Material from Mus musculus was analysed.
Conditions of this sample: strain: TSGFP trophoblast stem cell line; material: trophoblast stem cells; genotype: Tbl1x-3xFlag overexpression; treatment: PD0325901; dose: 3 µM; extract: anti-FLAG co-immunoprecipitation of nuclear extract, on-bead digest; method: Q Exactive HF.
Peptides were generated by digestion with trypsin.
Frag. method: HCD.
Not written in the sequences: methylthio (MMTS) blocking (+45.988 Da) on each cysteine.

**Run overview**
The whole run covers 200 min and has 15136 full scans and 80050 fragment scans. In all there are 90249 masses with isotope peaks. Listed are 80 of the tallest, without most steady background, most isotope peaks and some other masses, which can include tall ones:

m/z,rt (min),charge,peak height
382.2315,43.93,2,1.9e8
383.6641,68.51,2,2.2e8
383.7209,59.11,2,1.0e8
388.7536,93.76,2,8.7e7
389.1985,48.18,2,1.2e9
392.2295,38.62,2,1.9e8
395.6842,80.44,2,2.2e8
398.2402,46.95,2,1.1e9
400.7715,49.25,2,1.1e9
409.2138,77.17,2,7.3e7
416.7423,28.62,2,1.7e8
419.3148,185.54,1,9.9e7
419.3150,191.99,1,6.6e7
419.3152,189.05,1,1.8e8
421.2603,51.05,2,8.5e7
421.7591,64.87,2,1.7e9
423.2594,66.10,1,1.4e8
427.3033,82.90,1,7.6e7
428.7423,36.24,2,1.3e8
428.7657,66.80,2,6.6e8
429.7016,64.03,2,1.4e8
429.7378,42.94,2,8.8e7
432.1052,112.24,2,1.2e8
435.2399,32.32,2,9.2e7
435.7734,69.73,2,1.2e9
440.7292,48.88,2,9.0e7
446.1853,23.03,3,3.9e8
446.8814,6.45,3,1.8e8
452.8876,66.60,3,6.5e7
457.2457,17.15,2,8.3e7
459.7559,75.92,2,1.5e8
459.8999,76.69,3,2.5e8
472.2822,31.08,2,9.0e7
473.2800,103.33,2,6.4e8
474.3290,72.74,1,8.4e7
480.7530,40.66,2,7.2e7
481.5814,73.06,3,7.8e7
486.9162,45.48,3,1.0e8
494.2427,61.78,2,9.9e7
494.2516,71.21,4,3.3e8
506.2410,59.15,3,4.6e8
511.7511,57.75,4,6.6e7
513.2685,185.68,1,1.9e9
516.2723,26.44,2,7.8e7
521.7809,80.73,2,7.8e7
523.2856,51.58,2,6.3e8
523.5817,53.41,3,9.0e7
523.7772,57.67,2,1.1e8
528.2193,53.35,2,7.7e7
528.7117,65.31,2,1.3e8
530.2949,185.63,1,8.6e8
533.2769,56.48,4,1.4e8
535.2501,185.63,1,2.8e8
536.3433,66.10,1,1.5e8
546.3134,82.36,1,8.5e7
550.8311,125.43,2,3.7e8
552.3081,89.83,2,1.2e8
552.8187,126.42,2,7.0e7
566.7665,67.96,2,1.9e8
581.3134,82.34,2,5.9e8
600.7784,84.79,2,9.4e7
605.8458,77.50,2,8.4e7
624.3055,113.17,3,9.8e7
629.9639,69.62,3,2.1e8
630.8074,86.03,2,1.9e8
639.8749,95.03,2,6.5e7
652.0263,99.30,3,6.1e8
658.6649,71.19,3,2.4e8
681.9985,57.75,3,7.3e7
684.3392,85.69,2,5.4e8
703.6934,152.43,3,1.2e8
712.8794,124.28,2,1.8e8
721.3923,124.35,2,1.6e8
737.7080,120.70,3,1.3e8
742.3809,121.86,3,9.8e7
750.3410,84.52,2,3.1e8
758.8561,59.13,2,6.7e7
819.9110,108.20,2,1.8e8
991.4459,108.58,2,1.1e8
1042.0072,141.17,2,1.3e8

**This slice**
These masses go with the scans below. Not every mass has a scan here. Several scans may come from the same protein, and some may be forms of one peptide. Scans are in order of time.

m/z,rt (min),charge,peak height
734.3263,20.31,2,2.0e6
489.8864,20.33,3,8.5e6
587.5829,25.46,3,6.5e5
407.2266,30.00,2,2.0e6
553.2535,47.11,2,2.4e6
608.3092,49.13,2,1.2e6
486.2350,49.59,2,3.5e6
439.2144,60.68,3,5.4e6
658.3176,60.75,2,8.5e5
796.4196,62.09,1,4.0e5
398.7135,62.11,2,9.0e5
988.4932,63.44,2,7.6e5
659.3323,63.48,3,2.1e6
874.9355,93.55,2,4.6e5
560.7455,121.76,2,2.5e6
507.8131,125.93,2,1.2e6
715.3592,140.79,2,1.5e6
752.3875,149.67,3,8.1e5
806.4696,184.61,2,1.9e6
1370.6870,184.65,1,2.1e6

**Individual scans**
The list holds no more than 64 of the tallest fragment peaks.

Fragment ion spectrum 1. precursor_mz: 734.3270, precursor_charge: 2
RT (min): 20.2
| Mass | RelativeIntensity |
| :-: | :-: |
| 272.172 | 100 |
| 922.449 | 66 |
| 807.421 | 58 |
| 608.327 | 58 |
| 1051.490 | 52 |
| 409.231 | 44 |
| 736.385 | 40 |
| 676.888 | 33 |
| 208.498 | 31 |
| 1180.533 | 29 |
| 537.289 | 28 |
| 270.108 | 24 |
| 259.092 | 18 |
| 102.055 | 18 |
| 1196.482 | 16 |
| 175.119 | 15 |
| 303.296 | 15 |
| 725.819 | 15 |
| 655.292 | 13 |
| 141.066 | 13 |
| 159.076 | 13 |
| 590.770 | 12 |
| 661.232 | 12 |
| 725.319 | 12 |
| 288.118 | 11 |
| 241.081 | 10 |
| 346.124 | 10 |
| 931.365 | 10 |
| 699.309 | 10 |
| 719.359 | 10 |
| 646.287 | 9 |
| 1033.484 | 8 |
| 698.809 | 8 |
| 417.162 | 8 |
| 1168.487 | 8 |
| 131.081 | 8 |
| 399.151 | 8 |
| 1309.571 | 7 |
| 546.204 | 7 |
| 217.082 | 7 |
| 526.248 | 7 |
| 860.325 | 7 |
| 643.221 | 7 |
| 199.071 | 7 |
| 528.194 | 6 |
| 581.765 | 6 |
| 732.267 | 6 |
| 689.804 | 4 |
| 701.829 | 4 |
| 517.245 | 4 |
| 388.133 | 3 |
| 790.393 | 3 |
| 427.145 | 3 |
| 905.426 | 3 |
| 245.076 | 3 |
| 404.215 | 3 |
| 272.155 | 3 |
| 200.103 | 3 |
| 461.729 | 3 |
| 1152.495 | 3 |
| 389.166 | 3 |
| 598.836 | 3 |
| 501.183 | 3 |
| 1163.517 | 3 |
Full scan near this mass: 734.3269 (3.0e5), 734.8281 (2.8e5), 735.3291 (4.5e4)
Peak labels: y1 +R (175.12); y2 +P (272.17); y3 +H (409.23); y4 +Q (537.29); y5 +A (608.33); y6 +Q (736.39); y7 +A (807.42); y7++ (404.22); y8 +D (922.45); y8++ (461.73); y9 +E (1051.49); y9++ (526.25); y10 +E (1180.53); y10++ (590.77); y11 +E (1309.57); y11++ (655.29); y12++ +S (698.81); b2 +AS (159.08); b3 +E (288.12); b4 +E (417.16); b5 +E (546.20); b6 +D (661.23); b7 +A (732.27); b8 +Q (860.33); b9 +A (931.37); b11 +QH (1196.48); y6-NH3 (719.36); y7-NH3 (790.39); y8-NH3 (905.43); y9-H2O (1033.48); y9-H2O++ (517.25); y10-NH3 (1163.52); y10-H2O++ (581.77); y11-H2O++ (646.29); y12-H2O++ (689.80); b2-H2O (141.07); b3-H2O (270.11); b4-H2O (399.15); b5-H2O (528.19); b6-H2O (643.22); a2 (131.08); a4 (389.17); a11 (1168.49); parent-H2O++ (725.32); parent-NH3++ (725.82); int SE-H2O (199.07); int AQ (200.10); int SE (217.08); int EE-H2O (241.08); int ED (245.08); int EE (259.09); int SEE (346.12); int EEE (388.13); E immonium (102.06); y12++ isotope (699.31)
Plausible peptides: {"ASEEEDAQAQHPR": "firm"}

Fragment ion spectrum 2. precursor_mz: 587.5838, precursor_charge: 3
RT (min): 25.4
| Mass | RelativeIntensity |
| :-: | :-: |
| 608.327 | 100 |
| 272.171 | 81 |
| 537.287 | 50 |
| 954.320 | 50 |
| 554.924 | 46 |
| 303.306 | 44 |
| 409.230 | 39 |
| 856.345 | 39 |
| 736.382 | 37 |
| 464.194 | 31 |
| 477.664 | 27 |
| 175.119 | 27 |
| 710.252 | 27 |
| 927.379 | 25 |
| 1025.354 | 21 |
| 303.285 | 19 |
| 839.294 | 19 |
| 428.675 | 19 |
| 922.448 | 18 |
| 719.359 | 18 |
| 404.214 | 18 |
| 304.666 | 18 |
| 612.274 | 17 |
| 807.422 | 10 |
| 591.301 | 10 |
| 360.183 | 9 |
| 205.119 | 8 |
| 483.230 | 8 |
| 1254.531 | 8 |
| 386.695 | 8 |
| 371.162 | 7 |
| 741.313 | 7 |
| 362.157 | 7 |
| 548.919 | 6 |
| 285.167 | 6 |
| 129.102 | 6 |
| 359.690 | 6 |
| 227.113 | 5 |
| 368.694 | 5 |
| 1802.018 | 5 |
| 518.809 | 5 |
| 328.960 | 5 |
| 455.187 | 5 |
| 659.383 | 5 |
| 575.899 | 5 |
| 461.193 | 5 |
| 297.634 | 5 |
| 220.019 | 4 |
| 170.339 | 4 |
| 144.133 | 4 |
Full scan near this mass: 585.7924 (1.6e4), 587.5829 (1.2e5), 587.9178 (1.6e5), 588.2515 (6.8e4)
Compared with scan 1, this peptide measures about 293.09 Da heavier. The peaks in common include scan 1's y2, y3, y4, y5, y6, y7, y7++ and y8. Moved by the same mass: that scan's b4 to 710.25 (b6 here), b5 to 839.29 (b7 here), b6 to 954.32 (b8 here), b7 to 1025.35 (b9 here).
Peak labels: y1 +R (175.12); y2 +P (272.17); y3 +H (409.23); y3++ (205.12); y4 +Q (537.29); y5 +A (608.33); y5++ (304.67); y6 +Q (736.38); y6++ (368.69); y7 +A (807.42); y7++ (404.21); y8 +D (922.45); b3 +GRA (285.17); b6 +S(ph)EE (710.25); b7 +E (839.29); b8 +D (954.32); b8++ (477.66); b9 +A (1025.35); y5-NH3 (591.30); y6-NH3 (719.36); y6-NH3++ (360.18); b5-H3PO4 (483.23); b6-H3PO4 (612.27); b7-H3PO4 (741.31); b7-H3PO4++ (371.16); b8-H3PO4 (856.35); b8-H3PO4++ (428.68); b9-H3PO4 (927.38); b9-H3PO4++ (464.19); b12-H3PO4 (1254.53); parent-H3PO4+++ (554.92)
Plausible peptides: {"GRAS(ph)EEEDAQAQHPR": "firm"}

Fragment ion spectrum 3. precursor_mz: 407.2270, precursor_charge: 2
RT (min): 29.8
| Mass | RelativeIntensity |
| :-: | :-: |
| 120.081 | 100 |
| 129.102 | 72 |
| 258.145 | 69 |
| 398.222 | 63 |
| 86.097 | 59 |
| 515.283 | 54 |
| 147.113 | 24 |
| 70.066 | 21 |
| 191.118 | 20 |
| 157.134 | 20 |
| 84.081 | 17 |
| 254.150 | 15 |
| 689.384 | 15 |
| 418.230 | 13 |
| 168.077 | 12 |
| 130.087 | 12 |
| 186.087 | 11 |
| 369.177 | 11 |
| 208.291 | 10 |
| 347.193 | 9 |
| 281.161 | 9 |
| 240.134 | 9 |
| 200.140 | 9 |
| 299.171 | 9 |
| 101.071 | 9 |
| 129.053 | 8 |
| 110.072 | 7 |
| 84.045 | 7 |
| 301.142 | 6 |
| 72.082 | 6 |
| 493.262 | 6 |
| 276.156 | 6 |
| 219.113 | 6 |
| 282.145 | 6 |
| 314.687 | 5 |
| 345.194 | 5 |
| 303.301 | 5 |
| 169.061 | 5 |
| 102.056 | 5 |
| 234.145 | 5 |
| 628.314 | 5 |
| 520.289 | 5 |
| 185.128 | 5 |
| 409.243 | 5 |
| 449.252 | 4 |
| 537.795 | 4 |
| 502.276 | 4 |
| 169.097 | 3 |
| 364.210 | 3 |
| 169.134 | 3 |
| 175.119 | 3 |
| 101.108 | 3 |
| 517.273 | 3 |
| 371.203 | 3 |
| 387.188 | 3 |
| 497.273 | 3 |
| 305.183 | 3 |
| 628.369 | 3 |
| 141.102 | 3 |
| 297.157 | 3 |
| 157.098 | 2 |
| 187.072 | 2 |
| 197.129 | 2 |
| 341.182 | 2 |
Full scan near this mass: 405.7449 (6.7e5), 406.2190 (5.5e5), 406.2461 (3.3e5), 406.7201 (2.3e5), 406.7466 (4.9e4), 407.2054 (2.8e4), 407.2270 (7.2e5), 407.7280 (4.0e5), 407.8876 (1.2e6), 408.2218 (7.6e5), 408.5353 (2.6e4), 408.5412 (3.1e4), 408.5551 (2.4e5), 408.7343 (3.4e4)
Peak labels: y1 +K (147.11); y2 +E (276.16); y3 +A (347.19); y4 +A (418.23); y5 +P (515.28); y5++ (258.15); y6 +I (628.37); y6++ (314.69); b2 +QG (186.09); b3 +I (299.17); y1-H2O (129.10); y1-NH3 (130.09); y5-H2O (497.27); b2-H2O (168.08); b2-NH3 (169.06); b3-H2O (281.16); b3-NH3 (282.15); b5-H2O (449.25); b6-H2O (520.29); a1 (101.07); parent-H2O++ (398.22); int PA-CO (141.10); int PA (169.10); int PAA (240.13); int PAAE (369.18); P immonium (70.07); E-H2O immonium (84.05); K-NH3 immonium (84.08); L/I immonium (86.10); K immonium (101.11); E immonium (102.06)
Plausible peptides: {"QGIPAAEK": "firm"}

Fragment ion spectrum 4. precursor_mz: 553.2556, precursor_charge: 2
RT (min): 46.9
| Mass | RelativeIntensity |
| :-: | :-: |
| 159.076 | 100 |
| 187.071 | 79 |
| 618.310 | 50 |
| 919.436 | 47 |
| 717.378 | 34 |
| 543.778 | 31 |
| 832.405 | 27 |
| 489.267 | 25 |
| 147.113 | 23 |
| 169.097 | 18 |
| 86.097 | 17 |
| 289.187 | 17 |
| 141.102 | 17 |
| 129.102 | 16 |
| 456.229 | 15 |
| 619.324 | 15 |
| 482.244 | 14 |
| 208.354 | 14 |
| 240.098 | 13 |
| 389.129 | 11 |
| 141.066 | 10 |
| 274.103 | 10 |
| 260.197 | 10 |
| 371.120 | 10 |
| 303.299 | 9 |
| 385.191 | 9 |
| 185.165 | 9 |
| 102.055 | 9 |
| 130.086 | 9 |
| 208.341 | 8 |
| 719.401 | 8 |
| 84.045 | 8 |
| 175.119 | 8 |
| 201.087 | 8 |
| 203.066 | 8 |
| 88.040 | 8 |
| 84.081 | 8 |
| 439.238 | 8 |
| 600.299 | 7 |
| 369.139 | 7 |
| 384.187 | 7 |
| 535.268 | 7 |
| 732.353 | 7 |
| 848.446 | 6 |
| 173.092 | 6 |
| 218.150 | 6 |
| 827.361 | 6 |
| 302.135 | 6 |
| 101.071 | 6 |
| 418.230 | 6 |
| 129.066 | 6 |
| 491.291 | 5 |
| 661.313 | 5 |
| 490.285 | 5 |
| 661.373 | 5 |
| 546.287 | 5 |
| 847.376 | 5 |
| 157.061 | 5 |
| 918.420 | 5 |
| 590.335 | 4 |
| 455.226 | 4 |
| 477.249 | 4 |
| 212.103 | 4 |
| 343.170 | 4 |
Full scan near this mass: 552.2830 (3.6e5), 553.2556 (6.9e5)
Peak labels: y1 +K (147.11); y2 +A (218.15); y3 +A (289.19); y4 +E (418.23); y5 +A (489.27); y6 +E (618.31); y7 +V (717.38); y8 +D (832.41); y9 +S (919.44); b2 +DA (187.07); b3 +S (274.10); b4 +D (389.13); y1-H2O (129.10); y1-NH3 (130.09); y6-H2O (600.30); b4-H2O (371.12); a1 (88.04); a2 (159.08); int EA-CO (173.09); int EA (201.09); int SD (203.07); int SDV (302.14); E-H2O immonium (84.05); K-NH3 immonium (84.08); E immonium (102.06)
Plausible peptides: {"DASDVEAEAAK": "firm"}

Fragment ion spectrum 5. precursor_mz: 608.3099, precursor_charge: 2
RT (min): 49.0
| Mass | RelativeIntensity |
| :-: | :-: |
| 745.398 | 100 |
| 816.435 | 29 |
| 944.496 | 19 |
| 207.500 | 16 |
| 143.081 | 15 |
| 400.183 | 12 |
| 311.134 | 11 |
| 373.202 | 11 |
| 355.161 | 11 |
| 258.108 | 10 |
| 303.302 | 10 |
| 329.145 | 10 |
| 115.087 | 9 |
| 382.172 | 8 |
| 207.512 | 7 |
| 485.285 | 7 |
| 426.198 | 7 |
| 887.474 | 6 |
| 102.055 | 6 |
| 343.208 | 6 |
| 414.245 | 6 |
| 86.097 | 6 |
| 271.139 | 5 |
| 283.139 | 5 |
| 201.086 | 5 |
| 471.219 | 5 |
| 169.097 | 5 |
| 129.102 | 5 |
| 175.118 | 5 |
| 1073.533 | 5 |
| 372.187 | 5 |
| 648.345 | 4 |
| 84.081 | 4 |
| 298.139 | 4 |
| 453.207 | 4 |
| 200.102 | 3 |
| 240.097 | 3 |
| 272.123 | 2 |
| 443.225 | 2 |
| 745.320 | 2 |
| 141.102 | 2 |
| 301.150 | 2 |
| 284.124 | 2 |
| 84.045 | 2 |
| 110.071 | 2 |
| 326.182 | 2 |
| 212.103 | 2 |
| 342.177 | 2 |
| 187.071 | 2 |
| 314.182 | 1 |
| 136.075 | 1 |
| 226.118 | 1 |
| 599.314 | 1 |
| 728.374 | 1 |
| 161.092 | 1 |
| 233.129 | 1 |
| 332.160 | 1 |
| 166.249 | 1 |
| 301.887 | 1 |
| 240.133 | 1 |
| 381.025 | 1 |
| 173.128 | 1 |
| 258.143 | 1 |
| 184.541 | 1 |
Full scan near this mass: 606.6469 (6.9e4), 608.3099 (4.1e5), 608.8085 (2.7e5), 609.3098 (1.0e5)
Peak labels: y1 +R (175.12); y3 +PA (343.21); y4 +A (414.25); y5 +A (485.29); y6 +Y (648.35); y7 +P (745.40); y7++ (373.20); y8 +A (816.44); y9 +A (887.47); y10 +G (944.50); y11 +E (1073.53); b2 +AA (143.08); b3 +E (272.12); b4 +G (329.15); b5 +A (400.18); b6 +A (471.22); y3-NH3 (326.18); y7-NH3 (728.37); b4-H2O (311.13); b5-H2O (382.17); b6-H2O (453.21); a2 (115.09); a4 (301.15); a5 (372.19); a6 (443.23); int AP-CO (141.10); int AP (169.10); int EG (187.07); int GAA (200.10); int AE (201.09); int AEG-H2O (240.10); int AAP (240.13); int AEG (258.11); int APY (332.16); E-H2O immonium (84.05); E immonium (102.06); Y immonium (136.08)
Plausible peptides: {"AAEGAAPYAAPAR": "firm"}

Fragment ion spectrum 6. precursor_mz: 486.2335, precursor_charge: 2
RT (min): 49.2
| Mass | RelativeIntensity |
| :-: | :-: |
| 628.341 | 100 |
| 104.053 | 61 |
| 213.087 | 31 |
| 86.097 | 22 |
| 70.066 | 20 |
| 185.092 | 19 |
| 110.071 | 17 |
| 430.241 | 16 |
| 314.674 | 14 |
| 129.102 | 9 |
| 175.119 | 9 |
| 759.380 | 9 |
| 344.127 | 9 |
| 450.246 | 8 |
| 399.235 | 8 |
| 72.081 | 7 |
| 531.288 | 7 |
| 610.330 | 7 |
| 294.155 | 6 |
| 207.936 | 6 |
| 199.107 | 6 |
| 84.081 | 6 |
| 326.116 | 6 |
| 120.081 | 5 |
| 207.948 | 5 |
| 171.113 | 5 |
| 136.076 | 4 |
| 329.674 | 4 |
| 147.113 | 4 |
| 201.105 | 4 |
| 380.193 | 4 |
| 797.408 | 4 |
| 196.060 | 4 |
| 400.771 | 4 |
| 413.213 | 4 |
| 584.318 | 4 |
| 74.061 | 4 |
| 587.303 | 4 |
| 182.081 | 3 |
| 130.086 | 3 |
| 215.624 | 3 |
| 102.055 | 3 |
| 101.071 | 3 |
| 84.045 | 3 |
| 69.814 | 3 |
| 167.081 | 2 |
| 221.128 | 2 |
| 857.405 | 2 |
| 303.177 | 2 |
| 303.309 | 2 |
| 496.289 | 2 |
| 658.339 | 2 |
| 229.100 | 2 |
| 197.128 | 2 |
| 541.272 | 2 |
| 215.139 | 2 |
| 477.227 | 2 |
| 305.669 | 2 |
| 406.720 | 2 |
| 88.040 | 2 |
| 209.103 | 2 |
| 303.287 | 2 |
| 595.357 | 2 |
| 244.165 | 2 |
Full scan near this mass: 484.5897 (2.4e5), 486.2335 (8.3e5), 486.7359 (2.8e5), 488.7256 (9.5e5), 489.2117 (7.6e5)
Peak labels: y1 +R (175.12); y4 +PAS (430.24); y4++ (215.62); y5 +T (531.29); y6 +P (628.34); y6++ (314.67); y7 +M (759.38); y7++ (380.19); b2 +DP (213.09); b3 +M (344.13); y4-NH3 (413.21); y6-H2O (610.33); y6-H2O++ (305.67); b3-H2O (326.12); a1 (88.04); a2 (185.09); parent-H2O++ (477.23); int PT-CO (171.11); int PT (199.11); int PM-CO (201.11); int PM (229.10); P immonium (70.07); T immonium (74.06); M immonium (104.05)
Plausible peptides: {"DPMPTPASR": "firm"}

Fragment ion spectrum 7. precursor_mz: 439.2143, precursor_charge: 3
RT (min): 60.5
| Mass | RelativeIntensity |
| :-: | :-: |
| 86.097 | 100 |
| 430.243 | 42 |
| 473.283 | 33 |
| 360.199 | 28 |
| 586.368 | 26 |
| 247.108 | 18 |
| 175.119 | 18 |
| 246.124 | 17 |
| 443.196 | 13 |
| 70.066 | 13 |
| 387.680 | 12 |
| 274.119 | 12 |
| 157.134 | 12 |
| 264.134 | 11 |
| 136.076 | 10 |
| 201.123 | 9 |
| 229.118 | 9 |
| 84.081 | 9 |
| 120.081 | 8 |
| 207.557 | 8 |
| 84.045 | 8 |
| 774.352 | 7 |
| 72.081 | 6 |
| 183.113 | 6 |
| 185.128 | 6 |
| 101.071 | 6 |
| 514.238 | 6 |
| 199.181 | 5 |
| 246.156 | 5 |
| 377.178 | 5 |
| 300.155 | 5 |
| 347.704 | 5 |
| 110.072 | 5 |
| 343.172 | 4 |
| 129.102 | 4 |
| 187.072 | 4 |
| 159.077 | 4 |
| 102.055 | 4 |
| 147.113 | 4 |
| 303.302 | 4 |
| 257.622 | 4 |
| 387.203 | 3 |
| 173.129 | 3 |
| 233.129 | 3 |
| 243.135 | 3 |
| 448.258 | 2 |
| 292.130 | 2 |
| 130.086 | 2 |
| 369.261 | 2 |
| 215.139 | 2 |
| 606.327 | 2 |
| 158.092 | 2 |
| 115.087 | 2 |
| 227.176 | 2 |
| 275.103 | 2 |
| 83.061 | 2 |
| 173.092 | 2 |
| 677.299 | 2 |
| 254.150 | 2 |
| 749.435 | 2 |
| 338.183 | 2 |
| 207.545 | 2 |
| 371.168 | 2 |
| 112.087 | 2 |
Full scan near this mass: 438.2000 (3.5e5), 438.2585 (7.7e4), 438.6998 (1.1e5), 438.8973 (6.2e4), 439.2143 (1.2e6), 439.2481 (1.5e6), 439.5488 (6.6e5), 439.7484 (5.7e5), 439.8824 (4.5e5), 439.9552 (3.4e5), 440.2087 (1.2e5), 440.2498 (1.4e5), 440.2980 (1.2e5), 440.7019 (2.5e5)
Peak labels: y1 +R (175.12); y3 +SD (377.18); y4 +H (514.24); y4++ (257.62); y5 +Y (677.30); y6 +P (774.35); y6++ (387.68); b2 +LD (229.12); b3 +A (300.16); y1-NH3 (158.09); y7-H2O++ (443.20); a2 (201.12); P immonium (70.07); E-H2O immonium (84.05); L/I immonium (86.10); E immonium (102.06); H immonium (110.07); R-NH3 immonium (112.09); Y immonium (136.08)
Plausible peptides: {"LDAIEPYHSDR": "firm"}

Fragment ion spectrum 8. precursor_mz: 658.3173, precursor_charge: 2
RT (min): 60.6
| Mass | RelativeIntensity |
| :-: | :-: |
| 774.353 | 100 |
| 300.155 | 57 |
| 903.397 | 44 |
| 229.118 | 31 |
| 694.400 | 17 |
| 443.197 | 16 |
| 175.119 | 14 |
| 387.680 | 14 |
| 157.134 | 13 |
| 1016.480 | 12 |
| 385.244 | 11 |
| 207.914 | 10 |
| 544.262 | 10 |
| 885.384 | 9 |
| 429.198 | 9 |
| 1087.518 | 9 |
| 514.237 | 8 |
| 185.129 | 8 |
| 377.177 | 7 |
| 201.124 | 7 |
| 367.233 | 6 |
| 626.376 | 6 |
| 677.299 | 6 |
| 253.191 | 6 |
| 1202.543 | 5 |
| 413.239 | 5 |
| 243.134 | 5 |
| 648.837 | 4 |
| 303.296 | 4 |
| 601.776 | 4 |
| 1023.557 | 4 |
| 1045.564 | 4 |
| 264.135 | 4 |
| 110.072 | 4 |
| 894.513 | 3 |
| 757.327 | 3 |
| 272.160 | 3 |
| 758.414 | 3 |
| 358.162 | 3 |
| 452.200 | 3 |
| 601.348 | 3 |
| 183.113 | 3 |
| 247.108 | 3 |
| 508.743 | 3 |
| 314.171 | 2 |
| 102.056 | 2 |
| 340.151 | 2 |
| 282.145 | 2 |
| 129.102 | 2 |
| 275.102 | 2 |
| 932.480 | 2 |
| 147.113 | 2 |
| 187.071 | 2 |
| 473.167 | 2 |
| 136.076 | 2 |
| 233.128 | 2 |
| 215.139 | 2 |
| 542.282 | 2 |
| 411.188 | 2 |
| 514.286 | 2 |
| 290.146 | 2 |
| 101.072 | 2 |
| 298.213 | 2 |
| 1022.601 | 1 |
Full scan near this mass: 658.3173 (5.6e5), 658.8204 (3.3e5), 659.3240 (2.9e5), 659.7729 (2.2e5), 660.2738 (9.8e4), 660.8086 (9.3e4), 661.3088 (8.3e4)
The same neutral mass as scan 7, in a different charge state and at about the same time. Shared peaks include scan 7's b2, b3, y1, y3, y4, y5, y6 and y6++.
Peak labels: y1 +R (175.12); y2 +D (290.15); y3 +S (377.18); y4 +H (514.24); y5 +Y (677.30); y6 +P (774.35); y6++ (387.68); y7 +E (903.40); y7++ (452.20); y8 +I (1016.48); y8++ (508.74); y9 +A (1087.52); y9++ (544.26); y10 +D (1202.54); y10++ (601.78); b2 +LD (229.12); b3 +A (300.16); b4 +I (413.24); b5 +E (542.28); y6-NH3 (757.33); y7-H2O (885.38); y7-H2O++ (443.20); b3-H2O (282.15); a2 (201.12); a3 (272.16); a4 (385.24); a5 (514.29); int AI-CO (157.13); int AI (185.13); int DA (187.07); int IE-CO (215.14); int IE (243.13); int AIE (314.17); int DAIE (429.20); E immonium (102.06); H immonium (110.07); Y immonium (136.08)
Plausible peptides: {"LDAIEPYHSDR": "firm"}

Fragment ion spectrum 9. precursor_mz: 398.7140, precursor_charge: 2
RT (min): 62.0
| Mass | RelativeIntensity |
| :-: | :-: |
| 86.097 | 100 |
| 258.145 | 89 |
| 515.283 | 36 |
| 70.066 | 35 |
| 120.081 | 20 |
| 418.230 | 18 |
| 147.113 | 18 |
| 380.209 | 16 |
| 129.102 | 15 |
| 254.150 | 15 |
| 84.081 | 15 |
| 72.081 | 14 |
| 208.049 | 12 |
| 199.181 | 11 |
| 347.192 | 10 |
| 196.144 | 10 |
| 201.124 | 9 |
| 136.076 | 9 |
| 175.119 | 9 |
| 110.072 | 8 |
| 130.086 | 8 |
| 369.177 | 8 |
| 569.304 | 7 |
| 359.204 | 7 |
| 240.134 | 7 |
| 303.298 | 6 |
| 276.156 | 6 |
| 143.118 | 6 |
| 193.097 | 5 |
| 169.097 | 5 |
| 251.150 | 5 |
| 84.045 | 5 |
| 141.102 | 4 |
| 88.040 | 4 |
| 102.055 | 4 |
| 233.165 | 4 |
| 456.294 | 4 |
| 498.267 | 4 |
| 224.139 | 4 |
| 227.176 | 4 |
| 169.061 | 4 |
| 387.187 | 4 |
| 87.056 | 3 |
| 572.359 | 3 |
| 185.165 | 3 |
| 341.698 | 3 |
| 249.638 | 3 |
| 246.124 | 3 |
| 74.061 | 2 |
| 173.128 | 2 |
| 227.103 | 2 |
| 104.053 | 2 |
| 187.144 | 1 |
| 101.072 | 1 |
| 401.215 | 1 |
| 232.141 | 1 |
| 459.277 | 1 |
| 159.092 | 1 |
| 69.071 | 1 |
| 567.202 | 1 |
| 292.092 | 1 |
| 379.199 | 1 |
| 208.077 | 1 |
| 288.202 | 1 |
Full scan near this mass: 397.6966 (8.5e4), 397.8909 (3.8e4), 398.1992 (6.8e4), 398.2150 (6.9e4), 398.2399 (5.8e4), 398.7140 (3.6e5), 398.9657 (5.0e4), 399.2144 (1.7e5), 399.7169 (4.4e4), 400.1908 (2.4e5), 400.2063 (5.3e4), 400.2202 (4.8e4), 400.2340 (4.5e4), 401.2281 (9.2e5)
Compared with scan 3, the neutral mass is about 17.03 Da lighter. The peaks in common include that scan's y1, y2, y3, y4, y5 and y5++. Shifted by that mass: that scan's b2 to 169.06.
Peak labels: y1 +K (147.11); y2 +E (276.16); y3 +A (347.19); y4 +A (418.23); y5 +P (515.28); y5++ (258.15); b2 +(pyro)-QG (169.06); b4 +IP (379.20); y1-H2O (129.10); y1-NH3 (130.09); a1 (84.05); a3 (254.15); int PA-CO (141.10); int PA (169.10); int PAA (240.13); int PAAE (369.18); P immonium (70.07); K-NH3 immonium (84.08); L/I immonium (86.10); Q immonium (101.07); E immonium (102.06)
Plausible peptides: {"(pyro)-QGIPAAEK": "firm"}

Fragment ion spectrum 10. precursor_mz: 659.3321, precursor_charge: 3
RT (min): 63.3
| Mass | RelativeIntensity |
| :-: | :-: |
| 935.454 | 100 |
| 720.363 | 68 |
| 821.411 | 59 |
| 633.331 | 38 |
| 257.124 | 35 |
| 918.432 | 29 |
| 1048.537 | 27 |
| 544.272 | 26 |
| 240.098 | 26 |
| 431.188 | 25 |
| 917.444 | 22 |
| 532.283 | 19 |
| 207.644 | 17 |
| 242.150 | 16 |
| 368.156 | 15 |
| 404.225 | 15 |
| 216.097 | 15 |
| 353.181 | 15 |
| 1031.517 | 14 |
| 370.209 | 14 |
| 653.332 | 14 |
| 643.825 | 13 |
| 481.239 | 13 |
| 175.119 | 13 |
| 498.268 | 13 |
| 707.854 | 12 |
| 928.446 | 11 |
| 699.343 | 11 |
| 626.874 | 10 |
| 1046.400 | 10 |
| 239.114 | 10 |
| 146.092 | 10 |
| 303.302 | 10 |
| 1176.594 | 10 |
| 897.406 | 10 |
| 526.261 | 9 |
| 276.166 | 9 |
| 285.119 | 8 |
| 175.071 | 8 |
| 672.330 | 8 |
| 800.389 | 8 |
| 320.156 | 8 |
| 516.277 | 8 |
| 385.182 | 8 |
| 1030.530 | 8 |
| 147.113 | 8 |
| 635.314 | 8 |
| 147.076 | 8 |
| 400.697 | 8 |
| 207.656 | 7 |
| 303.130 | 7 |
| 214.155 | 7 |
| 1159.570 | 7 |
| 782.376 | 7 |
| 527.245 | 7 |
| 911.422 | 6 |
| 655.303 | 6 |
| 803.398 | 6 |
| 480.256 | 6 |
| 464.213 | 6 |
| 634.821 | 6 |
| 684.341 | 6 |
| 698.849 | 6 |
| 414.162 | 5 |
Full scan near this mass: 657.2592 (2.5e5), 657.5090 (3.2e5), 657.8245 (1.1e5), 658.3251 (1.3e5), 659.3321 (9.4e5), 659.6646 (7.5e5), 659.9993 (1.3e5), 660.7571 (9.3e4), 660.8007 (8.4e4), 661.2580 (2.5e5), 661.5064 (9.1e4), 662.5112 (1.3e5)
Peak labels: y1 +R (175.12); y2 +T (276.17); y3 +Q (404.23); y4 +Q (532.28); y5 +T (633.33); y6 +S (720.36); y7 +T (821.41); y8 +N (935.45); y9 +L (1048.54); y10 +Q (1176.59); b2 +SS (175.07); b3 +Q (303.13); b4 +Q (431.19); b5 +L (544.27); b6 +Q (672.33); b7 +Q (800.39); b8 +Q (928.45); y7-H2O (803.40); y8-H2O (917.44); y8-NH3 (918.43); y9-H2O (1030.53); y9-NH3 (1031.52); y10-NH3 (1159.57); y11-H2O++ (643.83); y12-H2O++ (707.85); b3-H2O (285.12); b4-NH3 (414.16); b5-H2O (526.26); b5-NH3 (527.25); b6-NH3 (655.30); b7-H2O (782.38); b8-NH3 (911.42); a2 (147.08); a5 (516.28); parent-H2O+++ (653.33); int QL-CO (214.16); int SQ (216.10); int QL (242.15); int QQ (257.12); int QQL (370.21); int QQQ (385.18); int QQLQ (498.27)
Plausible peptides: {"SSQQLQQQLNTSTQQTR": "firm"}

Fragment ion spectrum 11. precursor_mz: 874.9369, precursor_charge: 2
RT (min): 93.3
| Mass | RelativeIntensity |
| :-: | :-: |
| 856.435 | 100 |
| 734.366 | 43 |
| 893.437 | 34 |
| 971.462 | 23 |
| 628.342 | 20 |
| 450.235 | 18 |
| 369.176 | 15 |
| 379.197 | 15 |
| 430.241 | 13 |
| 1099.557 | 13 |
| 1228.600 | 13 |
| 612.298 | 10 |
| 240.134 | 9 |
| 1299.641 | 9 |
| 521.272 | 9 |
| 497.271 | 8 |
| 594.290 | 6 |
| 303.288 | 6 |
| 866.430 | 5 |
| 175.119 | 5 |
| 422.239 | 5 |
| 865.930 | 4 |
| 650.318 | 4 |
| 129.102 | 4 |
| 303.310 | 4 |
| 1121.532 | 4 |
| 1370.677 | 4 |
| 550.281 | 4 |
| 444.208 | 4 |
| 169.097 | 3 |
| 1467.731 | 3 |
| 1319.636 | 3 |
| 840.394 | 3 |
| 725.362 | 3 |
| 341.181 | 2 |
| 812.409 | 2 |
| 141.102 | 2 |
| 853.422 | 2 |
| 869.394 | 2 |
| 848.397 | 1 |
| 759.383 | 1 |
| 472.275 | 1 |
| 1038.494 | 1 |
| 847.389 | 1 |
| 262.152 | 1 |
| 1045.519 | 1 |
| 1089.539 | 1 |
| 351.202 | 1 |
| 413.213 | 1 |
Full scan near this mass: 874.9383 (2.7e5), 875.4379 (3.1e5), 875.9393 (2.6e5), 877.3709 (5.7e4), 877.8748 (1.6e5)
Relative to scan 9, this peptide measures about 952.45 Da heavier. Recurring here: scan 9's b4. Shifted by that mass: that scan's b2 to 1121.53 (b11 here), y1 to 1099.56 (y10 here), y2 to 1228.60 (y11 here), y3 to 1299.64 (y12 here), y4 to 1370.68 (y13 here).
Peak labels: y1 +R (175.12); y2 +S (262.15); y4 +PA (430.24); y6 +PT (628.34); y7 +M (759.38); y8 +P (856.44); y9 +D (971.46); y10 +K (1099.56); y10++ (550.28); y11 +E (1228.60); y12 +A (1299.64); y13 +A (1370.68); y14 +P (1467.73); y14++ (734.37); b4 (379.20); b5 +A (450.24); b6 +A (521.27); b7 +E (650.32); b9 +KD (893.44); b11 +PM (1121.53); b13 +PT (1319.64); y4-NH3 (413.21); y14-H2O++ (725.36); a4 (351.20); a5 (422.24); parent-H2O++ (865.93); parent-NH3++ (866.43); int PA-CO (141.10); int PA (169.10); int PAA (240.13); int KDP (341.18); int PAAE (369.18); int AEKD (444.21); int PAAEK (497.27); int PAAEKD (612.30)
Plausible peptides: {"(pyro)-QGIPAAEKDPMPTPASR": "firm"}

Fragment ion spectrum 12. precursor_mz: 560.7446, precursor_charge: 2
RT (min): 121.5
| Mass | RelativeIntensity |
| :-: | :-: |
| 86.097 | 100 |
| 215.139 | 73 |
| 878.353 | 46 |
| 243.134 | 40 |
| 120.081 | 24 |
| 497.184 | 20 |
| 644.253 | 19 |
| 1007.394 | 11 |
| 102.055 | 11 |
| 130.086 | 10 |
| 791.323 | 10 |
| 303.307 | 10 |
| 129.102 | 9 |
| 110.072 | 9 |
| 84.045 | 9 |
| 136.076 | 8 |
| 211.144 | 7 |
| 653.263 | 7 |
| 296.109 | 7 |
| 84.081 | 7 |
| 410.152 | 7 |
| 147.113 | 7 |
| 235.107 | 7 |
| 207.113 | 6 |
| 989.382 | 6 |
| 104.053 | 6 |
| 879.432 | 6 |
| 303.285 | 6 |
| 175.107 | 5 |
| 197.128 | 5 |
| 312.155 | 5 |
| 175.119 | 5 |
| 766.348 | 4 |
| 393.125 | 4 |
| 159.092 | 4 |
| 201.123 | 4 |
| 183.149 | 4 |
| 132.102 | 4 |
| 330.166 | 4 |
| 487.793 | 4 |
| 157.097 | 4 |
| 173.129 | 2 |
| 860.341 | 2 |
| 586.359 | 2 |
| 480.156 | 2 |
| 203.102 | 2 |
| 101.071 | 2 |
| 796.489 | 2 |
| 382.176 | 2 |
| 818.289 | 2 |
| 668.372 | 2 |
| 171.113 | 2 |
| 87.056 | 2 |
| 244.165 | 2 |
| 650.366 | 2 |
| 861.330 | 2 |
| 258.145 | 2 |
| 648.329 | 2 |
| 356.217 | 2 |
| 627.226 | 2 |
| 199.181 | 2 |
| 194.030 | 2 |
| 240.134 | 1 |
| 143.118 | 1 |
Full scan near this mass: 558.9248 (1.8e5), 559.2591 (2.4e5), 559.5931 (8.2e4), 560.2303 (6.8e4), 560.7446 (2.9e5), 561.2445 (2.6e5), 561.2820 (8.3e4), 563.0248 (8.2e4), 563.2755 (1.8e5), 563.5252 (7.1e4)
Peak labels: y1 +K (147.11); y2 +C (296.11); y3 +N (410.15); y4 +S (497.18); y5 +F (644.25); y6 +F (791.32); y7 +S (878.35); y8 +E (1007.39); b2 +LE (243.13); b3 +S (330.17); y1-H2O (129.10); y1-NH3 (130.09); y3-NH3 (393.13); y4-NH3 (480.16); y5-NH3 (627.23); y7-H2O (860.34); y7-NH3 (861.33); y8-H2O (989.38); b3-H2O (312.16); a2 (215.14); int SF-CO (207.11); int SF (235.11); int SFF (382.18); E-H2O immonium (84.05); K-NH3 immonium (84.08); L/I immonium (86.10); N immonium (87.06); E immonium (102.06); F immonium (120.08)
Plausible peptides: {"LESFFSNCK": "firm"}
Looks chimeric with: LELIMDEMK (2+, m/z 561.28): b3 (356.22); y5 (653.26); y6 (766.35); y7 (879.43)

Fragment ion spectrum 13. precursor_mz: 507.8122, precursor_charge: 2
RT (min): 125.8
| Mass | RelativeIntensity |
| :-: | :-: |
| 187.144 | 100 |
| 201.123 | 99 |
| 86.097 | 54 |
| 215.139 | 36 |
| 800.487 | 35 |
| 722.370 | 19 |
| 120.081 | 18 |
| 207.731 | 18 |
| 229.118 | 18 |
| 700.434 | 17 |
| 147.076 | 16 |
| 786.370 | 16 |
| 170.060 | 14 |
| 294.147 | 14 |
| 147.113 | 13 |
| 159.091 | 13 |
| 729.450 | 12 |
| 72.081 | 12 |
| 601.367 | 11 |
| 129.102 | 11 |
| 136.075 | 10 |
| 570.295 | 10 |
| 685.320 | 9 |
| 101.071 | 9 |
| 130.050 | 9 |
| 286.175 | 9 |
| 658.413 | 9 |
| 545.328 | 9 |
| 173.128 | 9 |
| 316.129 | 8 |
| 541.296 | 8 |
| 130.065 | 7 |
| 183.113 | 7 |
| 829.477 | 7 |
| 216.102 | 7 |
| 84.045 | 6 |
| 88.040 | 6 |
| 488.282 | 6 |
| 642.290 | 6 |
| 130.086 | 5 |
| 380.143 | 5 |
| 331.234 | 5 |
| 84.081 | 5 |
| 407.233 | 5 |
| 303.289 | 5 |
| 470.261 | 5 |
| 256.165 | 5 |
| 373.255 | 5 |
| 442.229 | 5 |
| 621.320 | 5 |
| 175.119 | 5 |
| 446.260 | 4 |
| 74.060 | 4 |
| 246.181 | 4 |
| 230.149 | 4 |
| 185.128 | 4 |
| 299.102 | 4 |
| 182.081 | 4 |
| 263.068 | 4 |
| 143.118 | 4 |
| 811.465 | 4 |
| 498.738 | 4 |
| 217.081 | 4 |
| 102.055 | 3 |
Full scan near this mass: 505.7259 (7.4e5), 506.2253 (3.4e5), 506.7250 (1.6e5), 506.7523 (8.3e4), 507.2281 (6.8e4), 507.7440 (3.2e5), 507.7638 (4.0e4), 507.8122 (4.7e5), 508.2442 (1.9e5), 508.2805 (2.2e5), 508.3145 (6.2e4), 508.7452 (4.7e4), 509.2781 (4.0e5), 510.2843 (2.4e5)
Peak labels: y1 +K (147.11); y3 +AI (331.23); y4 +D (446.26); y5 +V (545.33); y6 +I (658.41); y7 +A (729.45); y8 +A (800.49); b2 +TL (215.14); b3 +A (286.18); y1-H2O (129.10); y1-NH3 (130.09); a1 (74.06); a2 (187.14); int LAA (256.17); V immonium (72.08); K-NH3 immonium (84.08); L/I immonium (86.10); D immonium (88.04)
Plausible peptides: {"TLAAIVDAIK": "firm"}

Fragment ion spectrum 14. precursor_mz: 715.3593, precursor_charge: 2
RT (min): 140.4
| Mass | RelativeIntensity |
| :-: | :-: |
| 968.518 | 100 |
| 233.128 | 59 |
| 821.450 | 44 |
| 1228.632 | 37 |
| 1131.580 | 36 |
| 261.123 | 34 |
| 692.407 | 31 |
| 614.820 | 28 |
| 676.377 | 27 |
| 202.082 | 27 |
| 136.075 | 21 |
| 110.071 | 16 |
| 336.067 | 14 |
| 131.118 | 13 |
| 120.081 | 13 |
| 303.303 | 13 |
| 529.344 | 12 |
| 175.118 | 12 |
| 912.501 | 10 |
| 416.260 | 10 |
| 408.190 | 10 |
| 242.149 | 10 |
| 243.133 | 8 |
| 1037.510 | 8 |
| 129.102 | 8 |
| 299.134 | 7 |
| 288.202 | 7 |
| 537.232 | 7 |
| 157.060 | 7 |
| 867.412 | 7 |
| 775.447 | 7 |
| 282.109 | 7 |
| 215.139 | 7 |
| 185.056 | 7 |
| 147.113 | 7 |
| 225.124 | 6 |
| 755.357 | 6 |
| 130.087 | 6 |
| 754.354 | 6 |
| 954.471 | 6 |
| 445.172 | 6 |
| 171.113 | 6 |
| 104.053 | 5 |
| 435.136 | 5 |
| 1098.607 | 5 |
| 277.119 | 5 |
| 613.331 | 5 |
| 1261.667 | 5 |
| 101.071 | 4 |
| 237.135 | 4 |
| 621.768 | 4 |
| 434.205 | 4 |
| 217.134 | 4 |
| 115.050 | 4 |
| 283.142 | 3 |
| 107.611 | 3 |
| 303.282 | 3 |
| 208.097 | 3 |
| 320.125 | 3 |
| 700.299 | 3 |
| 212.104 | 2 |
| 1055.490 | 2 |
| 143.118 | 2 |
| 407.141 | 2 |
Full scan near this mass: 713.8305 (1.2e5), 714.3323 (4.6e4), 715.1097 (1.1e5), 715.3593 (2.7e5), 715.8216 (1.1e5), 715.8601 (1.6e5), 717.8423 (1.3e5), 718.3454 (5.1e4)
Peak labels: y1 +R (175.12); y2 +I (288.20); y3 +Q (416.26); y4 +L (529.34); y5 +Y (692.41); y6 +E (821.45); y7 +F (968.52); y8 +Y (1131.58); y9 +P (1228.63); y9++ (614.82); b2 +SN (202.08); b3 +P (299.13); b2-NH3 (185.06); b3-NH3 (282.11); b4-NH3 (445.17); int NP (212.10); int PY-CO (233.13); int LQ (242.15); int PY (261.12); int FE (277.12); int PYF (408.19); int PYFE (537.23); int PYFEY (700.30); Q immonium (101.07); F immonium (120.08); Y immonium (136.08)
Plausible peptides: {"SNPYFEYLQIR": "firm"}

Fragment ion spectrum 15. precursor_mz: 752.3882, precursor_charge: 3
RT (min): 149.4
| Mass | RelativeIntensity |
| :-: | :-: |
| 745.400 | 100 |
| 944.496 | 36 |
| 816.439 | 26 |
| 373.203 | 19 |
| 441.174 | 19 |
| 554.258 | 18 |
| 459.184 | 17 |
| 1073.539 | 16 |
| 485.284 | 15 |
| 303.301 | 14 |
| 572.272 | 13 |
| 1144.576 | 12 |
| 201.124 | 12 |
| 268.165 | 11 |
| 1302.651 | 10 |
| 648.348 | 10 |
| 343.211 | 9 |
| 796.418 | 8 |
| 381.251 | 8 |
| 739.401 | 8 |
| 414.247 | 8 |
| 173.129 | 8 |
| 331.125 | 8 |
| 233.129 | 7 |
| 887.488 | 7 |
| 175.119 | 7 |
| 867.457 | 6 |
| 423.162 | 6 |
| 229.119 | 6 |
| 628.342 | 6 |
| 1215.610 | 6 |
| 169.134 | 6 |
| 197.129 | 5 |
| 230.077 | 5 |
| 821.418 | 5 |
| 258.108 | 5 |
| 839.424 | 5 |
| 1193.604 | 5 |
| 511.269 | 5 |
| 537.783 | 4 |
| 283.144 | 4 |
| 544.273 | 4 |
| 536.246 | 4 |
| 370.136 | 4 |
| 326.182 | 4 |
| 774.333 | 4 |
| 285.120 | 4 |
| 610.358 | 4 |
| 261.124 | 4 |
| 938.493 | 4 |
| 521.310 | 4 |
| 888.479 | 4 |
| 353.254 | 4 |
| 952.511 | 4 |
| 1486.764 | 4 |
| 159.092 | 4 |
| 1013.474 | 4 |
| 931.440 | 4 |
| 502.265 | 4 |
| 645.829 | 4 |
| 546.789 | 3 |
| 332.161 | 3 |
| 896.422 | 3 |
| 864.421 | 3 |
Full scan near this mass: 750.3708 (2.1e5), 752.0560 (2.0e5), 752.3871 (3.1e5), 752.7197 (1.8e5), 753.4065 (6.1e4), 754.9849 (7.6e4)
Peak labels: y1 +R (175.12); y3 +PA (343.21); y4 +A (414.25); y5 +A (485.28); y6 +Y (648.35); y7 +P (745.40); y7++ (373.20); y8 +A (816.44); y10 +GA (944.50); y11 +E (1073.54); y12 +A (1144.58); y13 +A (1215.61); y14 +S (1302.65); y16 +AI (1486.76); b3 +DGG (230.08); b4 +T (331.13); b6 +GA (459.18); b7 +I (572.27); b10 +PVA (839.42); b11 +I (952.51); y3-NH3 (326.18); b5-H2O (370.14); b6-H2O (441.17); b7-H2O (554.26); b10-H2O (821.42); a7 (544.27); int PV-CO (169.13); int IS-CO (173.13); int PV (197.13); int IS (201.12); int PY-CO (233.13); int AEG (258.11); int PY (261.12); int PVA (268.17); int APY (332.16); int AIPV (381.25)
Plausible peptides: {"DGGTGAIPVAISAAEGAAPYAAPAR picked at isotope +1": "firm"}

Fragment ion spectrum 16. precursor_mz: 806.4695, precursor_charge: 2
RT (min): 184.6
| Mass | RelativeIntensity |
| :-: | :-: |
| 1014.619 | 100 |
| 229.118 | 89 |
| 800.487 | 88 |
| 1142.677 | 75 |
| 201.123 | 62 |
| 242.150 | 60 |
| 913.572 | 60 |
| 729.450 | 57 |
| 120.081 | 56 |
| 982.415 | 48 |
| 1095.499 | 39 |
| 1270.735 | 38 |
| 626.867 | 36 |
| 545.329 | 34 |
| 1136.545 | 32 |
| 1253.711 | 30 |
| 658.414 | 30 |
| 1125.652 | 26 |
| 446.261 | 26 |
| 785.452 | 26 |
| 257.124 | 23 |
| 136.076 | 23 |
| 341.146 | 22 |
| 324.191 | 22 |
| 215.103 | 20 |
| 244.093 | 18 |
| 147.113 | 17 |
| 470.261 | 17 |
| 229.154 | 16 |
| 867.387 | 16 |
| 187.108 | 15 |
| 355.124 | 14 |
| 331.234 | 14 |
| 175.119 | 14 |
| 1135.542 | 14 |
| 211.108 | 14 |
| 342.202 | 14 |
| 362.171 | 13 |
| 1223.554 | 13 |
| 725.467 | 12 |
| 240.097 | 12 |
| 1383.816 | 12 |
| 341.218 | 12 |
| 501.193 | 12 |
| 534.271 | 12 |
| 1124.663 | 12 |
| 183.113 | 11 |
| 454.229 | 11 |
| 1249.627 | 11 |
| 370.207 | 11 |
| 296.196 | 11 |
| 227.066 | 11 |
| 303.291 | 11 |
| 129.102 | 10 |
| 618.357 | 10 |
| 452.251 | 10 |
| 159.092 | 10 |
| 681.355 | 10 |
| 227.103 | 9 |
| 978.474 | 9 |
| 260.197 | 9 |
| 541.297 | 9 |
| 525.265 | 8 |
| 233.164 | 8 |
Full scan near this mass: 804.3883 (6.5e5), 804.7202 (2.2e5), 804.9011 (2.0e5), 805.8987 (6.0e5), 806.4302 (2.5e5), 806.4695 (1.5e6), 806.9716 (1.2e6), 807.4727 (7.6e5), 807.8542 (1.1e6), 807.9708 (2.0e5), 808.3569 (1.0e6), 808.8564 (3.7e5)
Compared with scan 13, the neutral mass is about 597.31 Da heavier. Shared peaks include scan 13's y1, y3, y4, y5, y6, y7 and y8.
Peak labels: y1 +K (147.11); y2 +I (260.20); y3 +A (331.23); y4 +D (446.26); y5 +V (545.33); y6 +I (658.41); y7 +A (729.45); y8 +A (800.49); y9 +L (913.57); y10 +T (1014.62); y11 +Q (1142.68); y12 +Q (1270.74); y13 +I (1383.82); b2 +EV (229.12); b3 +I (342.20); b4 +Q (470.26); y1-H2O (129.10); y11-H2O (1124.66); y11-NH3 (1125.65); y12-NH3 (1253.71); y12-H2O++ (626.87); b2-H2O (211.11); b3-H2O (324.19); b4-H2O (452.25); b6-H2O (681.36); a2 (201.12); int VD-CO (187.11); int VD (215.10); int IQ (242.15); int QQ (257.12); int VIQ (341.22); int IQQ (370.21)
Plausible peptides: {"EVIQQTLAAIVDAIK": "firm"}

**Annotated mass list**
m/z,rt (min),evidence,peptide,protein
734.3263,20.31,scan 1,ASEEEDAQAQHPR,Ankrd11
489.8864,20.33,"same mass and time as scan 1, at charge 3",ASEEEDAQAQHPR,Ankrd11
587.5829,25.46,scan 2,GRAS(ph)EEEDAQAQHPR,Ankrd11
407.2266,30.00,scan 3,QGIPAAEK,Ankrd11
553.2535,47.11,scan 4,DASDVEAEAAK,Ankrd11
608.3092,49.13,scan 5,AAEGAAPYAAPAR,Ankrd11
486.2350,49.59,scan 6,DPMPTPASR,Ankrd11
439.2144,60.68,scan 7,LDAIEPYHSDR,Ankrd11
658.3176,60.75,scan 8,LDAIEPYHSDR,Ankrd11
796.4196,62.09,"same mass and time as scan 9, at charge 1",(pyro)-QGIPAAEK,Ankrd11
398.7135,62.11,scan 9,(pyro)-QGIPAAEK,Ankrd11
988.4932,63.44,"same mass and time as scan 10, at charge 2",SSQQLQQQLNTSTQQTR,Ankrd11
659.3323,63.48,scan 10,SSQQLQQQLNTSTQQTR,Ankrd11
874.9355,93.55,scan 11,(pyro)-QGIPAAEKDPMPTPASR,Ankrd11
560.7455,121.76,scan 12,LESFFSNCK,Ankrd11
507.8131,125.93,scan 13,TLAAIVDAIK,Ankrd11
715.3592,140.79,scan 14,SNPYFEYLQIR,Ankrd11
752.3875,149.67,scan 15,DGGTGAIPVAISAAEGAAPYAAPAR picked at isotope +1,Ankrd11
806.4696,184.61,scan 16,EVIQQTLAAIVDAIK,Ankrd11
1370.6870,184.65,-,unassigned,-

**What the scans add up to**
- Scans 1, 2, 3, 4, 5, 6, 7, 8, 9, 10, 11, 12, 13, 14, 15 and 16: 14 peptides of Ankyrin repeat domain-containing protein 11 (Ankrd11, E9Q4F7). These scans cover residues 2027-2060, 2137-2147, 2332-2348, 2351-2365 and 2372-2425 of its 2643 residues.